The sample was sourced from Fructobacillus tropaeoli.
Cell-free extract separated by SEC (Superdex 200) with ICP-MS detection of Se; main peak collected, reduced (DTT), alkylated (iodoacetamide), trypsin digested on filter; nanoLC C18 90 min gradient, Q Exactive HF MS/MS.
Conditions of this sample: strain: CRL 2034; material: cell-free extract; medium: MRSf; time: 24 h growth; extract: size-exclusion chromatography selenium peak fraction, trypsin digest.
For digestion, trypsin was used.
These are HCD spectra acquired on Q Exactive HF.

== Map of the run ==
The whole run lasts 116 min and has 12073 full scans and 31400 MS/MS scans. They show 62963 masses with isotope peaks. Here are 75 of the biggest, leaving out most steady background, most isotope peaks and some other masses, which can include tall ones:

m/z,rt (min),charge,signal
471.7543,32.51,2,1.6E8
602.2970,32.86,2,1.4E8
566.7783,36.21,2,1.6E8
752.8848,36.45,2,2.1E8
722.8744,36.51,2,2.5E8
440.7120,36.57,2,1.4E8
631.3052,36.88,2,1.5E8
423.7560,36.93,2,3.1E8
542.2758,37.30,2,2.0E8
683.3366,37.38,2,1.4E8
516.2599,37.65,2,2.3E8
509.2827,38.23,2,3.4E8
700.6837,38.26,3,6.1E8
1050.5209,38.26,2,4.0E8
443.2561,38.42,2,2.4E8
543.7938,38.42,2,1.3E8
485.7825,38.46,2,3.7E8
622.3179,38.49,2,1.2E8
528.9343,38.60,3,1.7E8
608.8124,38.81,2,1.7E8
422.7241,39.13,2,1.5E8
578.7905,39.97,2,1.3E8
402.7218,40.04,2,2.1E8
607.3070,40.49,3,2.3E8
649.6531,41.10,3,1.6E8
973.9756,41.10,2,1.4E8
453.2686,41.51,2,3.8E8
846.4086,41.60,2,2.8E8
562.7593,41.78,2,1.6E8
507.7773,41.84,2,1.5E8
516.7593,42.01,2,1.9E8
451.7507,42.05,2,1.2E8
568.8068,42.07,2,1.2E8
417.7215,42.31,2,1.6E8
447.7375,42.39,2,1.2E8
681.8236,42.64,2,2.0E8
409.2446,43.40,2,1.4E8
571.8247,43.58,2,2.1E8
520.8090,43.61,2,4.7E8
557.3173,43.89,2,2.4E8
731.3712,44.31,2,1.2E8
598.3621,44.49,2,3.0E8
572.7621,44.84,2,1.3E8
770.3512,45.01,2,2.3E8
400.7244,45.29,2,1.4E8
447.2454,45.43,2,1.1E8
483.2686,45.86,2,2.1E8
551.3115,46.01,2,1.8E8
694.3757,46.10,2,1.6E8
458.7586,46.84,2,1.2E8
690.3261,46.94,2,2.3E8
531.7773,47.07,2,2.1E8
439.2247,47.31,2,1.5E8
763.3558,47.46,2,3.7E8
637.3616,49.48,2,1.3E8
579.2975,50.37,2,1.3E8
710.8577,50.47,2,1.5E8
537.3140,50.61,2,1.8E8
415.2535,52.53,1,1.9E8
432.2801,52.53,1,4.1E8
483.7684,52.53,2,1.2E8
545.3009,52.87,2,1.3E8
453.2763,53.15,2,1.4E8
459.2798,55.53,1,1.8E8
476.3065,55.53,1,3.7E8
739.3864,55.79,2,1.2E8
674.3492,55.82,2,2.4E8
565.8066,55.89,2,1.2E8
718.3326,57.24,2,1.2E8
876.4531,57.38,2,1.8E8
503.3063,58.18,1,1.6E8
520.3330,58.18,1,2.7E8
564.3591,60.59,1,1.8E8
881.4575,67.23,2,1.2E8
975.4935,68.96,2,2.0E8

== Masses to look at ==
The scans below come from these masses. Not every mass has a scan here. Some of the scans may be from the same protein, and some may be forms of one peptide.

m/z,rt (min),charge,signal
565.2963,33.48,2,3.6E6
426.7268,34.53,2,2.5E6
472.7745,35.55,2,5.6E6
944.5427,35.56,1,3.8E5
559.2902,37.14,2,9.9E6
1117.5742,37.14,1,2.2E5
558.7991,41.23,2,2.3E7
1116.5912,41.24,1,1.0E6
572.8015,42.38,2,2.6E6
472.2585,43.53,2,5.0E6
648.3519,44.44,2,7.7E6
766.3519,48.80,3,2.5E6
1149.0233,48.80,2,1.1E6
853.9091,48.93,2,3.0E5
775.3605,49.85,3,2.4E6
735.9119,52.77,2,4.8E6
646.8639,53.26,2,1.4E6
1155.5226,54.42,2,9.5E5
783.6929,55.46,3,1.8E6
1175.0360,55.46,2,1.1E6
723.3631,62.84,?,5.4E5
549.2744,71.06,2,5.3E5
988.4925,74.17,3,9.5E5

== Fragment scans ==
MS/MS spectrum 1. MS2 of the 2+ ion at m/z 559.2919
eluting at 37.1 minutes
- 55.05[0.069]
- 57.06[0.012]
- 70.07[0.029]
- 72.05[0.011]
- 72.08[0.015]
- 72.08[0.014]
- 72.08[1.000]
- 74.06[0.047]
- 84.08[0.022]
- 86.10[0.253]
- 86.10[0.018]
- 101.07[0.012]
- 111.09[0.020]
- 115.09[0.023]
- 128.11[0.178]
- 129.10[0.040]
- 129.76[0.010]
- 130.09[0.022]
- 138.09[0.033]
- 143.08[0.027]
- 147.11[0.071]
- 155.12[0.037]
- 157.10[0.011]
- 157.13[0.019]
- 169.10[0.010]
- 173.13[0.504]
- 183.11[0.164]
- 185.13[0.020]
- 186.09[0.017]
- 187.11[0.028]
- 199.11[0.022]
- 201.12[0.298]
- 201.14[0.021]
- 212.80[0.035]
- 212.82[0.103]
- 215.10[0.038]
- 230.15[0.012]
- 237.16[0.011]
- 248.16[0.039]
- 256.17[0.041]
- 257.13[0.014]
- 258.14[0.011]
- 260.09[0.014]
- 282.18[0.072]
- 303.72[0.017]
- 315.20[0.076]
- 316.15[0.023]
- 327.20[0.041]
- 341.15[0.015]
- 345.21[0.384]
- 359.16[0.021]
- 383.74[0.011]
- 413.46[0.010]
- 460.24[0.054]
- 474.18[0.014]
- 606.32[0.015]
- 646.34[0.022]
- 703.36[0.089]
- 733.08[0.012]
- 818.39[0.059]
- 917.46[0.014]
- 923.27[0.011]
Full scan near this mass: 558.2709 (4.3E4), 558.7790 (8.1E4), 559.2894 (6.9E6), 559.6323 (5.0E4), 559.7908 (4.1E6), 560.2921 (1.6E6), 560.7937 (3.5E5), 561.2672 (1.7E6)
ID: VTVDGSVDPTK
Estimated confidence: 0.99
Protein: Contains 28 RHS repeats (RhsA) (R53137_KAKDMLNK_00832, A0ABM9MUM6)
Fragment annotation: V immonium = 72.08, a2 = 173.13, y3 = 345.21, b2 = 201.12, b2-H2O = 183.11, y7 = 703.36, b3-H2O = 282.18, y1 = 147.11, y8 = 818.39, y4 = 460.24, T immonium = 74.06, y3-H2O = 327.20, y1-H2O = 129.10, y2 = 248.16, int. VD = 215.10, P immonium = 70.07, int. SV = 187.11, int. TVD = 316.15, y6 = 646.34, y1-NH3 = 130.09, int. PT = 199.11, K-NH3 immonium = 84.08, int. VDGS = 359.16, int. DGS = 260.09, y9 = 917.46, y2-H2O = 230.15, int. SV-H2O = 169.10

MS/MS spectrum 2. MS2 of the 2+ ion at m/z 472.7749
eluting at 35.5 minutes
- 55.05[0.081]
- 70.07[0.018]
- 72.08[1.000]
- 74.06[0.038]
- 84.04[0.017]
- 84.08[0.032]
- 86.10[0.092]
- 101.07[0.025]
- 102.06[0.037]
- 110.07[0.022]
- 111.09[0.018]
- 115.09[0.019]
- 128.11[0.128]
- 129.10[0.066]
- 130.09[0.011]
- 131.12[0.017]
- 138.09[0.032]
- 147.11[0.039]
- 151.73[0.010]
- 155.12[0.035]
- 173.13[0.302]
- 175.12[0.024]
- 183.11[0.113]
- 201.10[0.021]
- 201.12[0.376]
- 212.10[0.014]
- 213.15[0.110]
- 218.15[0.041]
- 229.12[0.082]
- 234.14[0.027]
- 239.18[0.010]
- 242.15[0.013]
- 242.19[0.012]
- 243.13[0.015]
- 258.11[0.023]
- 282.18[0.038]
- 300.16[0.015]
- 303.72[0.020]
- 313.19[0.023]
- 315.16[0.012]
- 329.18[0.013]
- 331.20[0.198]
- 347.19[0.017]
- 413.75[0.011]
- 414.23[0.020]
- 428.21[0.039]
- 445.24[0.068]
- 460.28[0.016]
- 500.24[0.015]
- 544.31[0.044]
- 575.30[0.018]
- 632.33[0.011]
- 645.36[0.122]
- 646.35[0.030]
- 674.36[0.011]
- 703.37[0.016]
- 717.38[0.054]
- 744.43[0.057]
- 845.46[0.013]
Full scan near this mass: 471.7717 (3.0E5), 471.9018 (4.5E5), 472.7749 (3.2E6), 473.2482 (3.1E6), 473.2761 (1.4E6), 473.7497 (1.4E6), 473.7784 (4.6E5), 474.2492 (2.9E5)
ID: VTVTVNPSK
Estimated confidence: 0.99
Protein: Contains 28 RHS repeats (RhsA) (R53137_KAKDMLNK_00832, A0ABM9MUM6)
Fragment annotation: V immonium = 72.08, b2 = 201.12, a2 = 173.13, y3 = 331.20, y6 = 645.36, b2-H2O = 183.11, y4 = 445.24, y1-H2O = 129.10, y7 = 744.43, y5 = 544.31, y1 = 147.11, y4-NH3 = 428.21, T immonium = 74.06, b3-H2O = 282.18, K-NH3 immonium = 84.08, y2 = 234.14, y3-H2O = 313.19, y8-H2O++ = 414.23, P immonium = 70.07, int. NP = 212.10, int. TVN = 315.16, y1-NH3 = 130.09

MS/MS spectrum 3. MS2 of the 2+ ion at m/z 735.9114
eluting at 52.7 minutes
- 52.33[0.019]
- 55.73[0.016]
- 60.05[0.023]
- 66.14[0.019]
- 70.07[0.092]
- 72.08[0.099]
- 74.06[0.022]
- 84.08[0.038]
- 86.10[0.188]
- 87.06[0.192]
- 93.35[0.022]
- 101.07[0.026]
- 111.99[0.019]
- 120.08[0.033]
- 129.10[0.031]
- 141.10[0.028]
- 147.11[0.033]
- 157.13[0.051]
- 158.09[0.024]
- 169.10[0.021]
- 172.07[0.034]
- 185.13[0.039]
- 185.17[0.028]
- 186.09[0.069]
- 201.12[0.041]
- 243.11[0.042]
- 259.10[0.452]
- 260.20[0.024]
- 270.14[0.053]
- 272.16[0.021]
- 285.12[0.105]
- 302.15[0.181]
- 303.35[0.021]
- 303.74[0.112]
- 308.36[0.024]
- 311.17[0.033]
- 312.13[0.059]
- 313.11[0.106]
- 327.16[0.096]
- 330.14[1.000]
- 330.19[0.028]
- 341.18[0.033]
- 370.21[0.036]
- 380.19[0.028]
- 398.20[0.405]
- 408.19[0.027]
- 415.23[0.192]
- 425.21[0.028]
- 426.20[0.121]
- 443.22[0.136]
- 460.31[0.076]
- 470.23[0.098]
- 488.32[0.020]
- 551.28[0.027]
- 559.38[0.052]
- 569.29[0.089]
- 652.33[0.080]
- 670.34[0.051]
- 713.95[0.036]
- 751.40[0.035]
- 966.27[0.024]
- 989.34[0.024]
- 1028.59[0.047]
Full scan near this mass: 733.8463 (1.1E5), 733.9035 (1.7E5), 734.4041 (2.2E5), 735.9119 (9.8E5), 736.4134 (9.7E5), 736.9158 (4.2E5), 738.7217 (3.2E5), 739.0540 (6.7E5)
ID: SGNAIPATAEVTVLK
Estimated confidence: 0.99
Protein: Contains 28 RHS repeats (RhsA) (R53137_KAKDMLNK_00832, A0ABM9MUM6)
Fragment annotation: b4 = 330.14, b3 = 259.10, N immonium = 87.06, a5 = 415.23, L/I immonium = 86.10, a4 = 302.15, b5 = 443.22, b5-NH3 = 426.20, b4-NH3 = 313.11, V immonium = 72.08, int. PATAE = 470.23, P immonium = 70.07, int. PATAEV = 569.29, y4 = 460.31, int. NA = 186.09, b4-H2O = 312.13, int. PAT = 270.14, y5 = 559.38, int. AI-CO = 157.13, y10 = 1028.59, int. GNA = 243.11, int. VT = 201.12, int. AI = 185.13, K-NH3 immonium = 84.08, int. GN = 172.07, y1 = 147.11, int. PATA = 341.18, y1-H2O = 129.10, b5-H2O = 425.21, int. PA-CO = 141.10, y2 = 260.20, int. NA-CO = 158.09, a1 = 60.05, T immonium = 74.06, int. PA = 169.10

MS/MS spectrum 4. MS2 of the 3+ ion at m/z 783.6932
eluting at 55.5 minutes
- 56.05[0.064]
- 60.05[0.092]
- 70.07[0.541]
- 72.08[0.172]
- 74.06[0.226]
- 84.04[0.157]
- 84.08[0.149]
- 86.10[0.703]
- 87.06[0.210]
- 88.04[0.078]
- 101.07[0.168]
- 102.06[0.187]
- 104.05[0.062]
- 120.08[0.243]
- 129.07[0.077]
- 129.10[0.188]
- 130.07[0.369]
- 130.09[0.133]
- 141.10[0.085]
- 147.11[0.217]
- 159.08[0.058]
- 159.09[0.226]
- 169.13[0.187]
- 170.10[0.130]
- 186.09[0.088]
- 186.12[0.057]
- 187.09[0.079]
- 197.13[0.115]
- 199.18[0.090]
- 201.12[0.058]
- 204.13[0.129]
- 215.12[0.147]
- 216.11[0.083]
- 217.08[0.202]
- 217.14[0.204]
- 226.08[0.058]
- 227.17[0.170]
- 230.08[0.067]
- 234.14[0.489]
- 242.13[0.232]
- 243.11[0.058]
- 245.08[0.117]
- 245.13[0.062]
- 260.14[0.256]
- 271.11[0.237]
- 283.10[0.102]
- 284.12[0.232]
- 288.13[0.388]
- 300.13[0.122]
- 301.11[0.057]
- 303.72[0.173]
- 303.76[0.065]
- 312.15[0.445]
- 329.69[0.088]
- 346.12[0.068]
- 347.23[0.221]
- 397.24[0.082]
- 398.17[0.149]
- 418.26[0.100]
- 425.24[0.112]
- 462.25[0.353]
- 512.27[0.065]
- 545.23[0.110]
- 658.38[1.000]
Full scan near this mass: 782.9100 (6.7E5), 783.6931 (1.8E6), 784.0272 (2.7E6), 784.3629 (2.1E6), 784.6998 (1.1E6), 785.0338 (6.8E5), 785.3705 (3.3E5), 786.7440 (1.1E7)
ID: WTPADNFSGATDENGQPVDLSK
Estimated confidence: 0.90
Protein: Contains 28 RHS repeats (RhsA) (R53137_KAKDMLNK_00832, A0ABM9MUM6)
Fragment annotation: y6 = 658.38, L/I immonium = 86.10, P immonium = 70.07, y2 = 234.14, int. PVD = 312.15, b2 = 288.13, y4 = 462.25, a2 = 260.14, F immonium = 120.08, int. PAD = 284.12, y1++ = 74.06, W immonium = 159.09, y3 = 347.23, y1 = 147.11, N immonium = 87.06, int. TD = 217.08, y1-H2O = 129.10, E immonium = 102.06, int. PV-CO = 169.13, V immonium = 72.08, Q immonium = 101.07, E-H2O immonium = 84.04, K-NH3 immonium = 84.08, int. PADN = 398.17, y1-NH3 = 130.09, int. NGQ = 300.13, int. DE = 245.08, int. PV = 197.13, int. PVDL = 425.24, int. PADNF = 545.23, S immonium = 60.05, y6++ = 329.69, int. GQ = 186.09, D immonium = 88.04, int. GA = 129.07, int. TDE = 346.12, int. DN = 230.08, int. PVDLS = 512.27, int. LS = 201.12, int. ADN = 301.11

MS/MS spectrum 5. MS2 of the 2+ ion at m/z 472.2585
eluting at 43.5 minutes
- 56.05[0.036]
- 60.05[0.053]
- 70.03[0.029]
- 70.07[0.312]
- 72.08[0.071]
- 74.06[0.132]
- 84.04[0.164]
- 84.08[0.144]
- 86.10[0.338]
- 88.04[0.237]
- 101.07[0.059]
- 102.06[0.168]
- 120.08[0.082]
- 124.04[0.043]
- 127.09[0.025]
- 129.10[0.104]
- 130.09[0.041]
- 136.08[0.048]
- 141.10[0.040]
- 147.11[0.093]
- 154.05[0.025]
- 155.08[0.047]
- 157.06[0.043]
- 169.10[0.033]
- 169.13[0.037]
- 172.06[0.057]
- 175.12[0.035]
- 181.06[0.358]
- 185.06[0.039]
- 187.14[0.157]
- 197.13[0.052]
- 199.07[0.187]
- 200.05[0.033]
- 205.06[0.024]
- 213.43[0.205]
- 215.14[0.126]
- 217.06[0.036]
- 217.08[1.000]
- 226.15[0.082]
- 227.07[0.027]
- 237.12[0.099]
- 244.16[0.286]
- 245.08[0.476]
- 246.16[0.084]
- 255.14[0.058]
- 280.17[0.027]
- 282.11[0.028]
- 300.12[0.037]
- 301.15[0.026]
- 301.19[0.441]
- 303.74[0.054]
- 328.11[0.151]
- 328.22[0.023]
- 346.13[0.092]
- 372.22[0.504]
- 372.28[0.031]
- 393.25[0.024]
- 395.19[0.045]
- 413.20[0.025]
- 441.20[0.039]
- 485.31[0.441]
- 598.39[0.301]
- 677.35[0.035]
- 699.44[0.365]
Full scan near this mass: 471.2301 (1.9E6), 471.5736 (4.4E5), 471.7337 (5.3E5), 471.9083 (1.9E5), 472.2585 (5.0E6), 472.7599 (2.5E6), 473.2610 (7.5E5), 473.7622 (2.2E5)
ID: DETLIAGPK
Estimated confidence: 0.99
Protein: Contains 28 RHS repeats (RhsA) (R53137_KAKDMLNK_00832, A0ABM9MUM6)
Fragment annotation: a2 = 217.08, y4 = 372.22, b2 = 245.08, y5 = 485.31, y3 = 301.19, y7 = 699.44, L/I immonium = 86.10, P immonium = 70.07, y6 = 598.39, y2 = 244.16, a1 = 88.04, E immonium = 102.06, E-H2O immonium = 84.04, int. TL-CO = 187.14, b3-H2O = 328.11, K-NH3 immonium = 84.08, T immonium = 74.06, int. TL = 215.14, y1-H2O = 129.10, y1 = 147.11, b3 = 346.13, y2-H2O = 226.15, int. TL-H2O = 197.13, int. GP = 155.08, y1-NH3 = 130.09, b4-H2O = 441.20, b2-H2O = 227.07, int. GP-CO = 127.09, int. TLI = 328.22

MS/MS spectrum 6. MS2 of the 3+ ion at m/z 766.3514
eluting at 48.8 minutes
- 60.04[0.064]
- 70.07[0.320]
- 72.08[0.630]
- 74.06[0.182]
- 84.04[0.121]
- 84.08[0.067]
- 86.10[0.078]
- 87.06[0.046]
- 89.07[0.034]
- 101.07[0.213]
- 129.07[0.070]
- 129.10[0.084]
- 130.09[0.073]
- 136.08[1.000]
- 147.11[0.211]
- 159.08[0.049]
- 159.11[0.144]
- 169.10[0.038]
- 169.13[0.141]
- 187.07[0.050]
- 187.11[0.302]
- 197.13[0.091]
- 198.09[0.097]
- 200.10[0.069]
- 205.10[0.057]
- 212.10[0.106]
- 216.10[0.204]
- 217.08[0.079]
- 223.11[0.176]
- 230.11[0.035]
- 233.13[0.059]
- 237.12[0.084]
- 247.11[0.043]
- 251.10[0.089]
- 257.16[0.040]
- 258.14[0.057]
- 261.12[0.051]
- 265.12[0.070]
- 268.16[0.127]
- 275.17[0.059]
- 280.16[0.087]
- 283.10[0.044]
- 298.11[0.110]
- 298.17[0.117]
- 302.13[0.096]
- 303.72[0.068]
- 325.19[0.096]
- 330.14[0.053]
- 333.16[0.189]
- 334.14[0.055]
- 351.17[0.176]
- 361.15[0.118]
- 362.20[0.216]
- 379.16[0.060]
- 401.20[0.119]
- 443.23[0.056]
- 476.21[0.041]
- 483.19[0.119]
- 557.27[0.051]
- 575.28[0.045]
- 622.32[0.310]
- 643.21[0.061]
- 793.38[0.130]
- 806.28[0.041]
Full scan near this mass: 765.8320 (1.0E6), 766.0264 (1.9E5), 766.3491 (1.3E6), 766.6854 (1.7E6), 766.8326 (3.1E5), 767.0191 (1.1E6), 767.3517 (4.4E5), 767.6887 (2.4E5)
ID: AGSYPVTYSYTDAQGNPYSQK
Estimated confidence: 0.99
Protein: Contains 28 RHS repeats (RhsA) (R53137_KAKDMLNK_00832, A0ABM9MUM6)
Fragment annotation: Y immonium = 136.08, V immonium = 72.08, P immonium = 70.07, y5 = 622.32, y3 = 362.20, a2 = 101.07, y1 = 147.11, b3 = 216.10, y1++ = 74.06, a4 = 351.17, int. SY-CO = 223.11, int. PV-CO = 169.13, y7 = 793.38, Q-NH3 immonium = 84.04, b4-H2O = 361.15, int. PVT = 298.17, int. NP = 212.10, b3-H2O = 198.09, int. PV = 197.13, int. SY = 251.10, int. PVT-H2O = 280.16, y1-H2O = 129.10, int. TY-CO = 237.12, int. TD = 217.08, y1-NH3 = 130.09, int. TY = 265.12, b2 = 129.07, int. AQ = 200.10, K-NH3 immonium = 84.08, S immonium = 60.04, b4 = 379.16, y2 = 275.17, int. YP-CO = 233.13, y2-NH3 = 258.14, b6-H2O = 557.27, int. YP = 261.12, int. DA = 187.07, int. DA-CO = 159.08, N immonium = 87.06, b6 = 575.28, int. TY-H2O = 247.11, b5 = 476.21, y2-H2O = 257.16

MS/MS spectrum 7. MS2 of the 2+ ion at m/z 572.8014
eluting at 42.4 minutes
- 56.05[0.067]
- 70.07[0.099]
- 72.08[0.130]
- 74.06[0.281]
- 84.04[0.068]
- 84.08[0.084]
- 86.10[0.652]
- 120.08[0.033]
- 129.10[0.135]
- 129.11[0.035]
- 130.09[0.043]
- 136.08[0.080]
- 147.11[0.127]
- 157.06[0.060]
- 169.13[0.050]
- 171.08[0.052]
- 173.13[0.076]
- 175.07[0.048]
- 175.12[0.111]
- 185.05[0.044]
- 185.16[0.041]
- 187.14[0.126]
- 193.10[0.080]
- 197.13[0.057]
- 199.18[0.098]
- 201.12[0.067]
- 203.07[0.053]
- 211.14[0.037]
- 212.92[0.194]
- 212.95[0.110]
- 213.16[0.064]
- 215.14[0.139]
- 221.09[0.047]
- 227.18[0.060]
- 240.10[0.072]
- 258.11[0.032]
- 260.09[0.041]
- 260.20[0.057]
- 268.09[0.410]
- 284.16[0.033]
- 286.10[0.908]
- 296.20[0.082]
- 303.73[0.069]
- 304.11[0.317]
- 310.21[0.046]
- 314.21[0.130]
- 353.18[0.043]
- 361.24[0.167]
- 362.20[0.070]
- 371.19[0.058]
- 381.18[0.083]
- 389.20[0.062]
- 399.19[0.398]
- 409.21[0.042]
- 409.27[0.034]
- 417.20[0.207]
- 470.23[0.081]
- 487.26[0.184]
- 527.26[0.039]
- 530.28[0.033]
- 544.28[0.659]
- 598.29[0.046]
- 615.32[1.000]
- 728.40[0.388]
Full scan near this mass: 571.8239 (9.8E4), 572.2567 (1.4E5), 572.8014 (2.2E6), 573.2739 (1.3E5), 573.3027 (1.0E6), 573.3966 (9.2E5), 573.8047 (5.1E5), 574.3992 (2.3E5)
ID: DSTLIAGPNTR
Estimated confidence: 0.99
Protein: Contains 28 RHS repeats (RhsA) (R53137_KAKDMLNK_00832, A0ABM9MUM6)
Fragment annotation: y6 = 615.32, b3-H2O = 286.10, y5 = 544.28, L/I immonium = 86.10, b4-H2O = 399.19, y7 = 728.40, b3 = 304.11, T immonium = 74.06, b4 = 417.20, y4 = 487.26, int. TL = 215.14, int. TL-CO = 187.14, y1 = 175.12, P immonium = 70.07, int. LI-CO = 199.18, a4 = 389.20, int. LI = 227.18, int. TL-H2O = 197.13, b2 = 203.07, a2 = 175.07, y6-NH3 = 598.29, b2-H2O = 185.05, y5-NH3 = 527.26, R immonium = 129.11, b5 = 530.28

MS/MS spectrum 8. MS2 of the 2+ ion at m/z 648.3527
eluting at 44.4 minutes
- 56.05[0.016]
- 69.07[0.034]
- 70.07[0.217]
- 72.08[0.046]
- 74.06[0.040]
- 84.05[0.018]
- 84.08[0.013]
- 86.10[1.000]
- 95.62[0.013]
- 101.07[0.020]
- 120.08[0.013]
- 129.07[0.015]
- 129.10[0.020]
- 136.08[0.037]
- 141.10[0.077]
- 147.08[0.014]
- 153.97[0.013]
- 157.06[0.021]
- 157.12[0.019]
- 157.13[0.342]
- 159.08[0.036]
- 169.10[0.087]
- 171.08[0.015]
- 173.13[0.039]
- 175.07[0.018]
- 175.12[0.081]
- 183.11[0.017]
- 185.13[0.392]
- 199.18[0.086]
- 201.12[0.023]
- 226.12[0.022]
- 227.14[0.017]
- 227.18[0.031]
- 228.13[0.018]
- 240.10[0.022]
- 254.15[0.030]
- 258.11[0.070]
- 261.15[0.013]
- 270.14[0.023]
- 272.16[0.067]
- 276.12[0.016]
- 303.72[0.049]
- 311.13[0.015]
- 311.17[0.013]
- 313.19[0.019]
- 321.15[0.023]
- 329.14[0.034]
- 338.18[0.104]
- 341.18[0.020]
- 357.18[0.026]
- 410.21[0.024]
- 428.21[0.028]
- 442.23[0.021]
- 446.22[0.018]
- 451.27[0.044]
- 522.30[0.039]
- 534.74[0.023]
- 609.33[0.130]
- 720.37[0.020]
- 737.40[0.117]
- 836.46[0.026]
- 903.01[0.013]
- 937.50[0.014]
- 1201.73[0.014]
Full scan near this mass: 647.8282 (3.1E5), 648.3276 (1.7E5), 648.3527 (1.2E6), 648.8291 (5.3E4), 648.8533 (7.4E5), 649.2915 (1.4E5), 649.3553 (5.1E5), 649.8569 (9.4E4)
ID: IASSTVQSAIYR
Estimated confidence: 0.99
Protein: Contains 28 RHS repeats (RhsA) (R53137_KAKDMLNK_00832, A0ABM9MUM6)
Fragment annotation: L/I immonium = 86.10, b2 = 185.13, a2 = 157.13, y5 = 609.33, y6 = 737.40, y2 = 338.18, y1 = 175.12, int. SST-H2O = 258.11, b3 = 272.16, V immonium = 72.08, y3 = 451.27, T immonium = 74.06, int. TV-CO = 173.13, y4 = 522.30, Y immonium = 136.08, int. AS = 159.08, b3-H2O = 254.15, y7 = 836.46, int. TV = 201.12, y2-NH3 = 321.15, b5-H2O = 442.23, int. SS-H2O = 157.06, Q immonium = 101.07, b4-H2O = 341.18, y6-NH3 = 720.37, int. VQ = 228.13, Q-NH3 immonium = 84.05, int. SS = 175.07, int. TV-H2O = 183.11, int. SST = 276.12, y8 = 937.50, int. SS-CO = 147.08

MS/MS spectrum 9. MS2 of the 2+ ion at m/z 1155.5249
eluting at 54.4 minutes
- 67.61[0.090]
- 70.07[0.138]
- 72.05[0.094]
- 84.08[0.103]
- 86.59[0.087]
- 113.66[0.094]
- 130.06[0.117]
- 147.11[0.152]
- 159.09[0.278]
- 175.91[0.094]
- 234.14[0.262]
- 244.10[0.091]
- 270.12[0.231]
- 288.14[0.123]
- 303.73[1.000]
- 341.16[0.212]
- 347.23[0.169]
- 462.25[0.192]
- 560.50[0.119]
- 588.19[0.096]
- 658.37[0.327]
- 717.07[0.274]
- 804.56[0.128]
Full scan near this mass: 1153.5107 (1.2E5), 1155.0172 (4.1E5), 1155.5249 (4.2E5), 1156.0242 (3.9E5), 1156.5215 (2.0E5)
ID: WTAADNFSGATDENGNPVDLSK picked at isotope +1
Estimated confidence: 0.85
Lower-ranked matches: something unlisted, 0.15
Protein: Contains 28 RHS repeats (RhsA) (R53137_KAKDMLNK_00832, A0ABM9MUM6)
Fragment annotation: y6 = 658.37, W immonium = 159.09, y2 = 234.14, b2-H2O = 270.12, b3-H2O = 341.16, y4 = 462.25, y3 = 347.23, y1 = 147.11, P immonium = 70.07, b2 = 288.14, K-NH3 immonium = 84.08

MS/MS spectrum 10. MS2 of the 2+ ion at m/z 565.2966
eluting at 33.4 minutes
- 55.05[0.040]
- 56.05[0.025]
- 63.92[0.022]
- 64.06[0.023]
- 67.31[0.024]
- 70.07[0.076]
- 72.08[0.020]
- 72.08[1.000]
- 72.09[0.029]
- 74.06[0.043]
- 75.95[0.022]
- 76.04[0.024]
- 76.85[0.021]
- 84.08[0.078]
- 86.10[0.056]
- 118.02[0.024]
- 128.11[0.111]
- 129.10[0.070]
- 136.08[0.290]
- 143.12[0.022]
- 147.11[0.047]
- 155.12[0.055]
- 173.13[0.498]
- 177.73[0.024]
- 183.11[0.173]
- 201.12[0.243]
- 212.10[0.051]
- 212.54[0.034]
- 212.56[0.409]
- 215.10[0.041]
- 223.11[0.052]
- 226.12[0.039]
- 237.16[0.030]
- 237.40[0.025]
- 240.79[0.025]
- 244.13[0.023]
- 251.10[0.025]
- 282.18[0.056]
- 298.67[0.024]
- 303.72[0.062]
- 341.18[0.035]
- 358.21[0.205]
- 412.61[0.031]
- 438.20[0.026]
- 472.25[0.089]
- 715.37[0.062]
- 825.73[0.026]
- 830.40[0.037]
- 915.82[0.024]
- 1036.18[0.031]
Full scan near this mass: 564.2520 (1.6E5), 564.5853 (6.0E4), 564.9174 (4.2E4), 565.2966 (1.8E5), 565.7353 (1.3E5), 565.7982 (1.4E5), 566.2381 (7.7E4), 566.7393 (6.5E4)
ID: VTVDGSVNPNK
Estimated confidence: 0.99
Protein: Contains 28 RHS repeats (RhsA) (R53137_KAKDMLNK_00832, A0ABM9MUM6)
Fragment annotation: V immonium = 72.08, a2 = 173.13, b2 = 201.12, y3 = 358.21, b2-H2O = 183.11, b5 = 472.25, K-NH3 immonium = 84.08, P immonium = 70.07, y1-H2O = 129.10, y7 = 715.37, b3-H2O = 282.18, int. NP = 212.10, y1 = 147.11, T immonium = 74.06, int. VD = 215.10, y8 = 830.40, y3-NH3 = 341.18, y2-NH3 = 244.13

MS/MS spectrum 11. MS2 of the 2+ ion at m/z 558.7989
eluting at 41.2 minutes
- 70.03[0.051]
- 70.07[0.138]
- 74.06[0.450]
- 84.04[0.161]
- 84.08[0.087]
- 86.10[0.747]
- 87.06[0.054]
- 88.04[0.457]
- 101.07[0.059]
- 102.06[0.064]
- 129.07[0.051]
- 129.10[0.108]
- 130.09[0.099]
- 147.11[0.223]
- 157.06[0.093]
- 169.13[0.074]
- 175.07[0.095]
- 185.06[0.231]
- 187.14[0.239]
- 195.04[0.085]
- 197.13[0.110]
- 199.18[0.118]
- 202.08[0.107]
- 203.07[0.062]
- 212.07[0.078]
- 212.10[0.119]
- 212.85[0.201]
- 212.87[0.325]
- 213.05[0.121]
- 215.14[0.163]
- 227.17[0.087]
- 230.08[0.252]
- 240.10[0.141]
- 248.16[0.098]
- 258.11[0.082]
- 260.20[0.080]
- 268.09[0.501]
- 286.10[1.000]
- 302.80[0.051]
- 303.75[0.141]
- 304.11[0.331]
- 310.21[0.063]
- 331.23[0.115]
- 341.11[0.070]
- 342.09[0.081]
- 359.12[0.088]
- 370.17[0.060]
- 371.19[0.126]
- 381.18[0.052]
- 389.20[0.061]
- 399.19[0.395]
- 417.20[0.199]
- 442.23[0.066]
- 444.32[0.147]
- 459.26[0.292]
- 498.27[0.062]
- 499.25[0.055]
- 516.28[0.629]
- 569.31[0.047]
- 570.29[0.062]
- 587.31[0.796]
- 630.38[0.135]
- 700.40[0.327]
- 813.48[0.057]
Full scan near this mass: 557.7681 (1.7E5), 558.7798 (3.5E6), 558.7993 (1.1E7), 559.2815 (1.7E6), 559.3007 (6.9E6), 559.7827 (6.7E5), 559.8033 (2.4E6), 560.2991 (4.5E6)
ID: DSTLIAGPNTK
Estimated confidence: 0.99
Protein: Contains 28 RHS repeats (RhsA) (R53137_KAKDMLNK_00832, A0ABM9MUM6)
Fragment annotation: b3-H2O = 286.10, y6 = 587.31, L/I immonium = 86.10, y5 = 516.28, a1 = 88.04, T immonium = 74.06, b4-H2O = 399.19, b3 = 304.11, y7 = 700.40, y4 = 459.26, int. TL-CO = 187.14, b2-H2O = 185.06, y1 = 147.11, b4 = 417.20, int. TL = 215.14, P immonium = 70.07, int. PN = 212.10, int. LI-CO = 199.18, int. TL-H2O = 197.13, y1-H2O = 129.10, y1-NH3 = 130.09, y2 = 248.16, a2 = 175.07, K-NH3 immonium = 84.08, int. LI = 227.17, y4-NH3 = 442.23, b2 = 203.07, y5-H2O = 498.27, y6-NH3 = 570.29, a4 = 389.20, int. GPNT = 370.17, int. AG-CO = 101.07, y8 = 813.48, y5-NH3 = 499.25, N immonium = 87.06, int. AG = 129.07, y6-H2O = 569.31

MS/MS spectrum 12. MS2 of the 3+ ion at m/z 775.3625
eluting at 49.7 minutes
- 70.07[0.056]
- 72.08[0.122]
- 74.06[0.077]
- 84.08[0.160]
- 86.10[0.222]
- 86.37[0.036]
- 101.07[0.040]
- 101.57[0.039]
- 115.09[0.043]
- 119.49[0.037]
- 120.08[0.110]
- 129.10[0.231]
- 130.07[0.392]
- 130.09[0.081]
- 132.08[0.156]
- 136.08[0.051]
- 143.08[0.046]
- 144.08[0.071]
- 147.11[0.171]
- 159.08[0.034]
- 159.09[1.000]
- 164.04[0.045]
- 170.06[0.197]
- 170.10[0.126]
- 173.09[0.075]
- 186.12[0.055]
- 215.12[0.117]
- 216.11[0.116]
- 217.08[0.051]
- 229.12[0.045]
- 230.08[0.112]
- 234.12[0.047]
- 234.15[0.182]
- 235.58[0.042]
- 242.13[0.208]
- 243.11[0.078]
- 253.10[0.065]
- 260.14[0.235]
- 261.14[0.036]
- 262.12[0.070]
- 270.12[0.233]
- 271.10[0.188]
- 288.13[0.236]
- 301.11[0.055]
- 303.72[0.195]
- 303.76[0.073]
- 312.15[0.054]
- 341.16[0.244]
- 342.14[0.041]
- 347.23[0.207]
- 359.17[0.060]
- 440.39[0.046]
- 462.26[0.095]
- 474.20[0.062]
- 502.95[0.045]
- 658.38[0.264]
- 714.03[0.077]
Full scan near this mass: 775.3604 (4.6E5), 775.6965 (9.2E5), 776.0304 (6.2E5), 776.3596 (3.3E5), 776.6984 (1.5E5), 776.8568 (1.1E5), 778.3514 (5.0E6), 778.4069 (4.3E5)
ID: WTAADNFSGATDEDGKPVDLSK
Estimated confidence: 0.90
Protein: Contains 28 RHS repeats (RhsA) (R53137_KAKDMLNK_00832, A0ABM9MUM6)
Fragment annotation: W immonium = 159.09, y6 = 658.38, b3-H2O = 341.16, b2 = 288.13, a2 = 260.14, b2-H2O = 270.12, y1-H2O = 129.10, L/I immonium = 86.10, y3 = 347.23, y2 = 234.15, y1 = 147.11, K-NH3 immonium = 84.08, V immonium = 72.08, int. DN = 230.08, F immonium = 120.08, y4 = 462.26, y1-NH3 = 130.09, y1++ = 74.06, int. TA = 173.09, int. NF = 262.12, b3 = 359.17, P immonium = 70.07, int. GK = 186.12, int. ADN = 301.11, int. PVD = 312.15, int. TD = 217.08, int. AA = 143.08, int. DL = 229.12, int. AA-CO = 115.09

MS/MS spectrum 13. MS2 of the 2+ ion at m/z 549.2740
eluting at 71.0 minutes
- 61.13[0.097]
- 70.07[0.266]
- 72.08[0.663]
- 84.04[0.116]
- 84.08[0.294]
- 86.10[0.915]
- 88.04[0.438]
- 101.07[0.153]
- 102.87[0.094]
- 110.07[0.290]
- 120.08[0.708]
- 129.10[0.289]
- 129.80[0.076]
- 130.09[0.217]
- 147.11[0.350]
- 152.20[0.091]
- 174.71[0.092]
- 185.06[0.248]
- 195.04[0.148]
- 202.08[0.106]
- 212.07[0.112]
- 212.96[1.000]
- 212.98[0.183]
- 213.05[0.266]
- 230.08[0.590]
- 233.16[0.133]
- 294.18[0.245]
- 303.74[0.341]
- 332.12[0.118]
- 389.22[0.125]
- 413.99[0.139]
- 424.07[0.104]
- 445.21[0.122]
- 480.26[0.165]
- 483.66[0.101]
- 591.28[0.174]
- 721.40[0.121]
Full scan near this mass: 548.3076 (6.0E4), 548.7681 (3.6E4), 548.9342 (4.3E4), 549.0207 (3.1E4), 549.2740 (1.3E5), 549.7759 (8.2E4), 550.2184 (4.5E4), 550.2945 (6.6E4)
ID: DNFLQWFK
Estimated confidence: 0.99
Protein: Contains 28 RHS repeats (RhsA) (R53137_KAKDMLNK_00832, A0ABM9MUM6)
Fragment annotation: L/I immonium = 86.10, F immonium = 120.08, b2 = 230.08, a1 = 88.04, y1 = 147.11, K-NH3 immonium = 84.08, y1-H2O = 129.10, b2-NH3 = 213.05, y2 = 294.18, y1-NH3 = 130.09, y3 = 480.26, Q immonium = 101.07, int. FLQ = 389.22, y5 = 721.40, Q-NH3 immonium = 84.04, b2-H2O = 212.07, a2 = 202.08

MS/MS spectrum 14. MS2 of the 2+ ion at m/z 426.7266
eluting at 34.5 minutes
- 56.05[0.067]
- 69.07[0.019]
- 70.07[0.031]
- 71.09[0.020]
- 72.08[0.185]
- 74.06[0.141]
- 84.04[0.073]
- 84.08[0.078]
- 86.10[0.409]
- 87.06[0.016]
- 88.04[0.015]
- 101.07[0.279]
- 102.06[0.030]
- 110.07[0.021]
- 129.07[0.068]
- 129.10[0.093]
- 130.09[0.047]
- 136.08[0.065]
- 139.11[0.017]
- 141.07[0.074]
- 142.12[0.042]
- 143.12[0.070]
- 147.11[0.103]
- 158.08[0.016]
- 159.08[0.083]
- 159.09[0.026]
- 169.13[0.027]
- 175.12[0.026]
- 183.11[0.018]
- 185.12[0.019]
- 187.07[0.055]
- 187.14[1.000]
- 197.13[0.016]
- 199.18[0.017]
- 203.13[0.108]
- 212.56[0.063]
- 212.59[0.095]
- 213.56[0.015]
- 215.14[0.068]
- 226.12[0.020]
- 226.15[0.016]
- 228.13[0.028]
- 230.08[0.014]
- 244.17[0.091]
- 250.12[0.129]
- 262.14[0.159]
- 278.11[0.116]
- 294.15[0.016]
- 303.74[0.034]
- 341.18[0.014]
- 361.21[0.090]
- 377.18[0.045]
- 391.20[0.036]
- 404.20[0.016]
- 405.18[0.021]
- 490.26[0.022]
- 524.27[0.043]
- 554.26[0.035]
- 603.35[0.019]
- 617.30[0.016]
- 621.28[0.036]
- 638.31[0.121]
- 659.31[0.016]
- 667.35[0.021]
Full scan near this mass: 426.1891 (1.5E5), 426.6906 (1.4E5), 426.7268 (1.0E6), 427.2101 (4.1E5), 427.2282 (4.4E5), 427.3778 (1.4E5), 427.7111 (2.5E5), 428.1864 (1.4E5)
ID: TINYVDK
Estimated confidence: 0.99
Protein: Contains 28 RHS repeats (RhsA) (R53137_KAKDMLNK_00832, A0ABM9MUM6)
Fragment annotation: a2 = 187.14, L/I immonium = 86.10, V immonium = 72.08, y2 = 262.14, a1 = 74.06, int. NY-CO = 250.12, y5 = 638.31, int. NY = 278.11, y1 = 147.11, y1-H2O = 129.10, y3 = 361.21, K-NH3 immonium = 84.08, b2 = 215.14, Y immonium = 136.08, y1-NH3 = 130.09, int. NYV = 377.18, y4 = 524.27, y5-NH3 = 621.28, int. INY = 391.20, int. IN = 228.13, int. INYV = 490.26, N immonium = 87.06, b2-H2O = 197.13, D immonium = 88.04

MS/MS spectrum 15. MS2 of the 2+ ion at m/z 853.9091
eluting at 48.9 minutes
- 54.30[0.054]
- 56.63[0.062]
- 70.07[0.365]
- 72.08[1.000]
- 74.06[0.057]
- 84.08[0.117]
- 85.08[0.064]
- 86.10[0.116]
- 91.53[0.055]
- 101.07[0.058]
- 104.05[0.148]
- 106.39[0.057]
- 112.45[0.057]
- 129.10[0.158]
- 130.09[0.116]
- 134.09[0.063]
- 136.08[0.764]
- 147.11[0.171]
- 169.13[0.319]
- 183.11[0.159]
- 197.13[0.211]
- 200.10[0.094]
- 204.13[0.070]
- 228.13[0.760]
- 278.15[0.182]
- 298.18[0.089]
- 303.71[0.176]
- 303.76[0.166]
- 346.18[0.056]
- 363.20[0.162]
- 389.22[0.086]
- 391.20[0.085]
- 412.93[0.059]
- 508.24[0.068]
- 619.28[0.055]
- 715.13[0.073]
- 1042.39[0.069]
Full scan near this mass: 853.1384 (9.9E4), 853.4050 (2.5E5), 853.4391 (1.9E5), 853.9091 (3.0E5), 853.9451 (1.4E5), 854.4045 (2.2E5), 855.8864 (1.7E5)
ID: AGVYPVTYSYTDGQGK picked at isotope +1
Estimated confidence: 0.70
Lower-ranked matches: something unlisted, 0.30
Protein: Contains 28 RHS repeats (RhsA) (R53137_KAKDMLNK_00832, A0ABM9MUM6), if the peptide is right
Fragment annotation: V immonium = 72.08, Y immonium = 136.08, b3 = 228.13, P immonium = 70.07, int. PV-CO = 169.13, int. PV = 197.13, y1 = 147.11, a4 = 363.20, y1-H2O = 129.10, K-NH3 immonium = 84.08, y1-NH3 = 130.09, int. PVT = 298.18, y4 = 389.22, b4 = 391.20, y2 = 204.13, a2 = 101.07, T immonium = 74.06

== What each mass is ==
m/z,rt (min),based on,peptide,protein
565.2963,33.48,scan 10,VTVDGSVNPNK,Contains 28 RHS repeats (RhsA) (A0ABM9MUM6)
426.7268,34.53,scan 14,TINYVDK,Contains 28 RHS repeats (RhsA) (A0ABM9MUM6)
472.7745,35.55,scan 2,VTVTVNPSK,Contains 28 RHS repeats (RhsA) (A0ABM9MUM6)
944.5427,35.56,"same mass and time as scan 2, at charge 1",VTVTVNPSK,Contains 28 RHS repeats (RhsA) (A0ABM9MUM6)
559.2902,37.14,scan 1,VTVDGSVDPTK,Contains 28 RHS repeats (RhsA) (A0ABM9MUM6)
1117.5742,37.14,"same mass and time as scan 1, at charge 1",VTVDGSVDPTK,Contains 28 RHS repeats (RhsA) (A0ABM9MUM6)
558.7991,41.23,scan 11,DSTLIAGPNTK,Contains 28 RHS repeats (RhsA) (A0ABM9MUM6)
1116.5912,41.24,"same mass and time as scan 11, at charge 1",DSTLIAGPNTK,Contains 28 RHS repeats (RhsA) (A0ABM9MUM6)
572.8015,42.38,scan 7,DSTLIAGPNTR,Contains 28 RHS repeats (RhsA) (A0ABM9MUM6)
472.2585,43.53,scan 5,DETLIAGPK,Contains 28 RHS repeats (RhsA) (A0ABM9MUM6)
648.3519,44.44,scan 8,IASSTVQSAIYR,Contains 28 RHS repeats (RhsA) (A0ABM9MUM6)
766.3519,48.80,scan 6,AGSYPVTYSYTDAQGNPYSQK,Contains 28 RHS repeats (RhsA) (A0ABM9MUM6)
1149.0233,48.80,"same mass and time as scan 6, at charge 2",AGSYPVTYSYTDAQGNPYSQK,Contains 28 RHS repeats (RhsA) (A0ABM9MUM6)
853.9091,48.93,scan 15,AGVYPVTYSYTDGQGK picked at isotope +1 (uncertain),"Contains 28 RHS repeats (RhsA) (A0ABM9MUM6), if the peptide is right"
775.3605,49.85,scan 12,WTAADNFSGATDEDGKPVDLSK,Contains 28 RHS repeats (RhsA) (A0ABM9MUM6)
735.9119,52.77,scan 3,SGNAIPATAEVTVLK,Contains 28 RHS repeats (RhsA) (A0ABM9MUM6)
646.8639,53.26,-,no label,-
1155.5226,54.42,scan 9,WTAADNFSGATDENGNPVDLSK picked at isotope +1,Contains 28 RHS repeats (RhsA) (A0ABM9MUM6)
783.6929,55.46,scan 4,WTPADNFSGATDENGQPVDLSK,Contains 28 RHS repeats (RhsA) (A0ABM9MUM6)
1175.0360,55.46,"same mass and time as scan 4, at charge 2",WTPADNFSGATDENGQPVDLSK,Contains 28 RHS repeats (RhsA) (A0ABM9MUM6)
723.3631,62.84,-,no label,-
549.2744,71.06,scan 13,DNFLQWFK,Contains 28 RHS repeats (RhsA) (A0ABM9MUM6)
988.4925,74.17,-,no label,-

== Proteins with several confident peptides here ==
- Scans 1, 2, 3, 4, 5, 6, 7, 8, 9, 10, 11, 12, 13 and 14: 14 peptides of Contains 28 RHS repeats (RhsA) (R53137_KAKDMLNK_00832, A0ABM9MUM6). These scans cover residues 254-261, 475-481, 486-497, 971-979, 1028-1042, 1291-1301, 1437-1445, 1463-1484, 1496-1516, 1565-1575, 1725-1735, 1783-1804, 1852-1862 and 1943-1964 of its 2369 residues. Scan 15 may belong here too.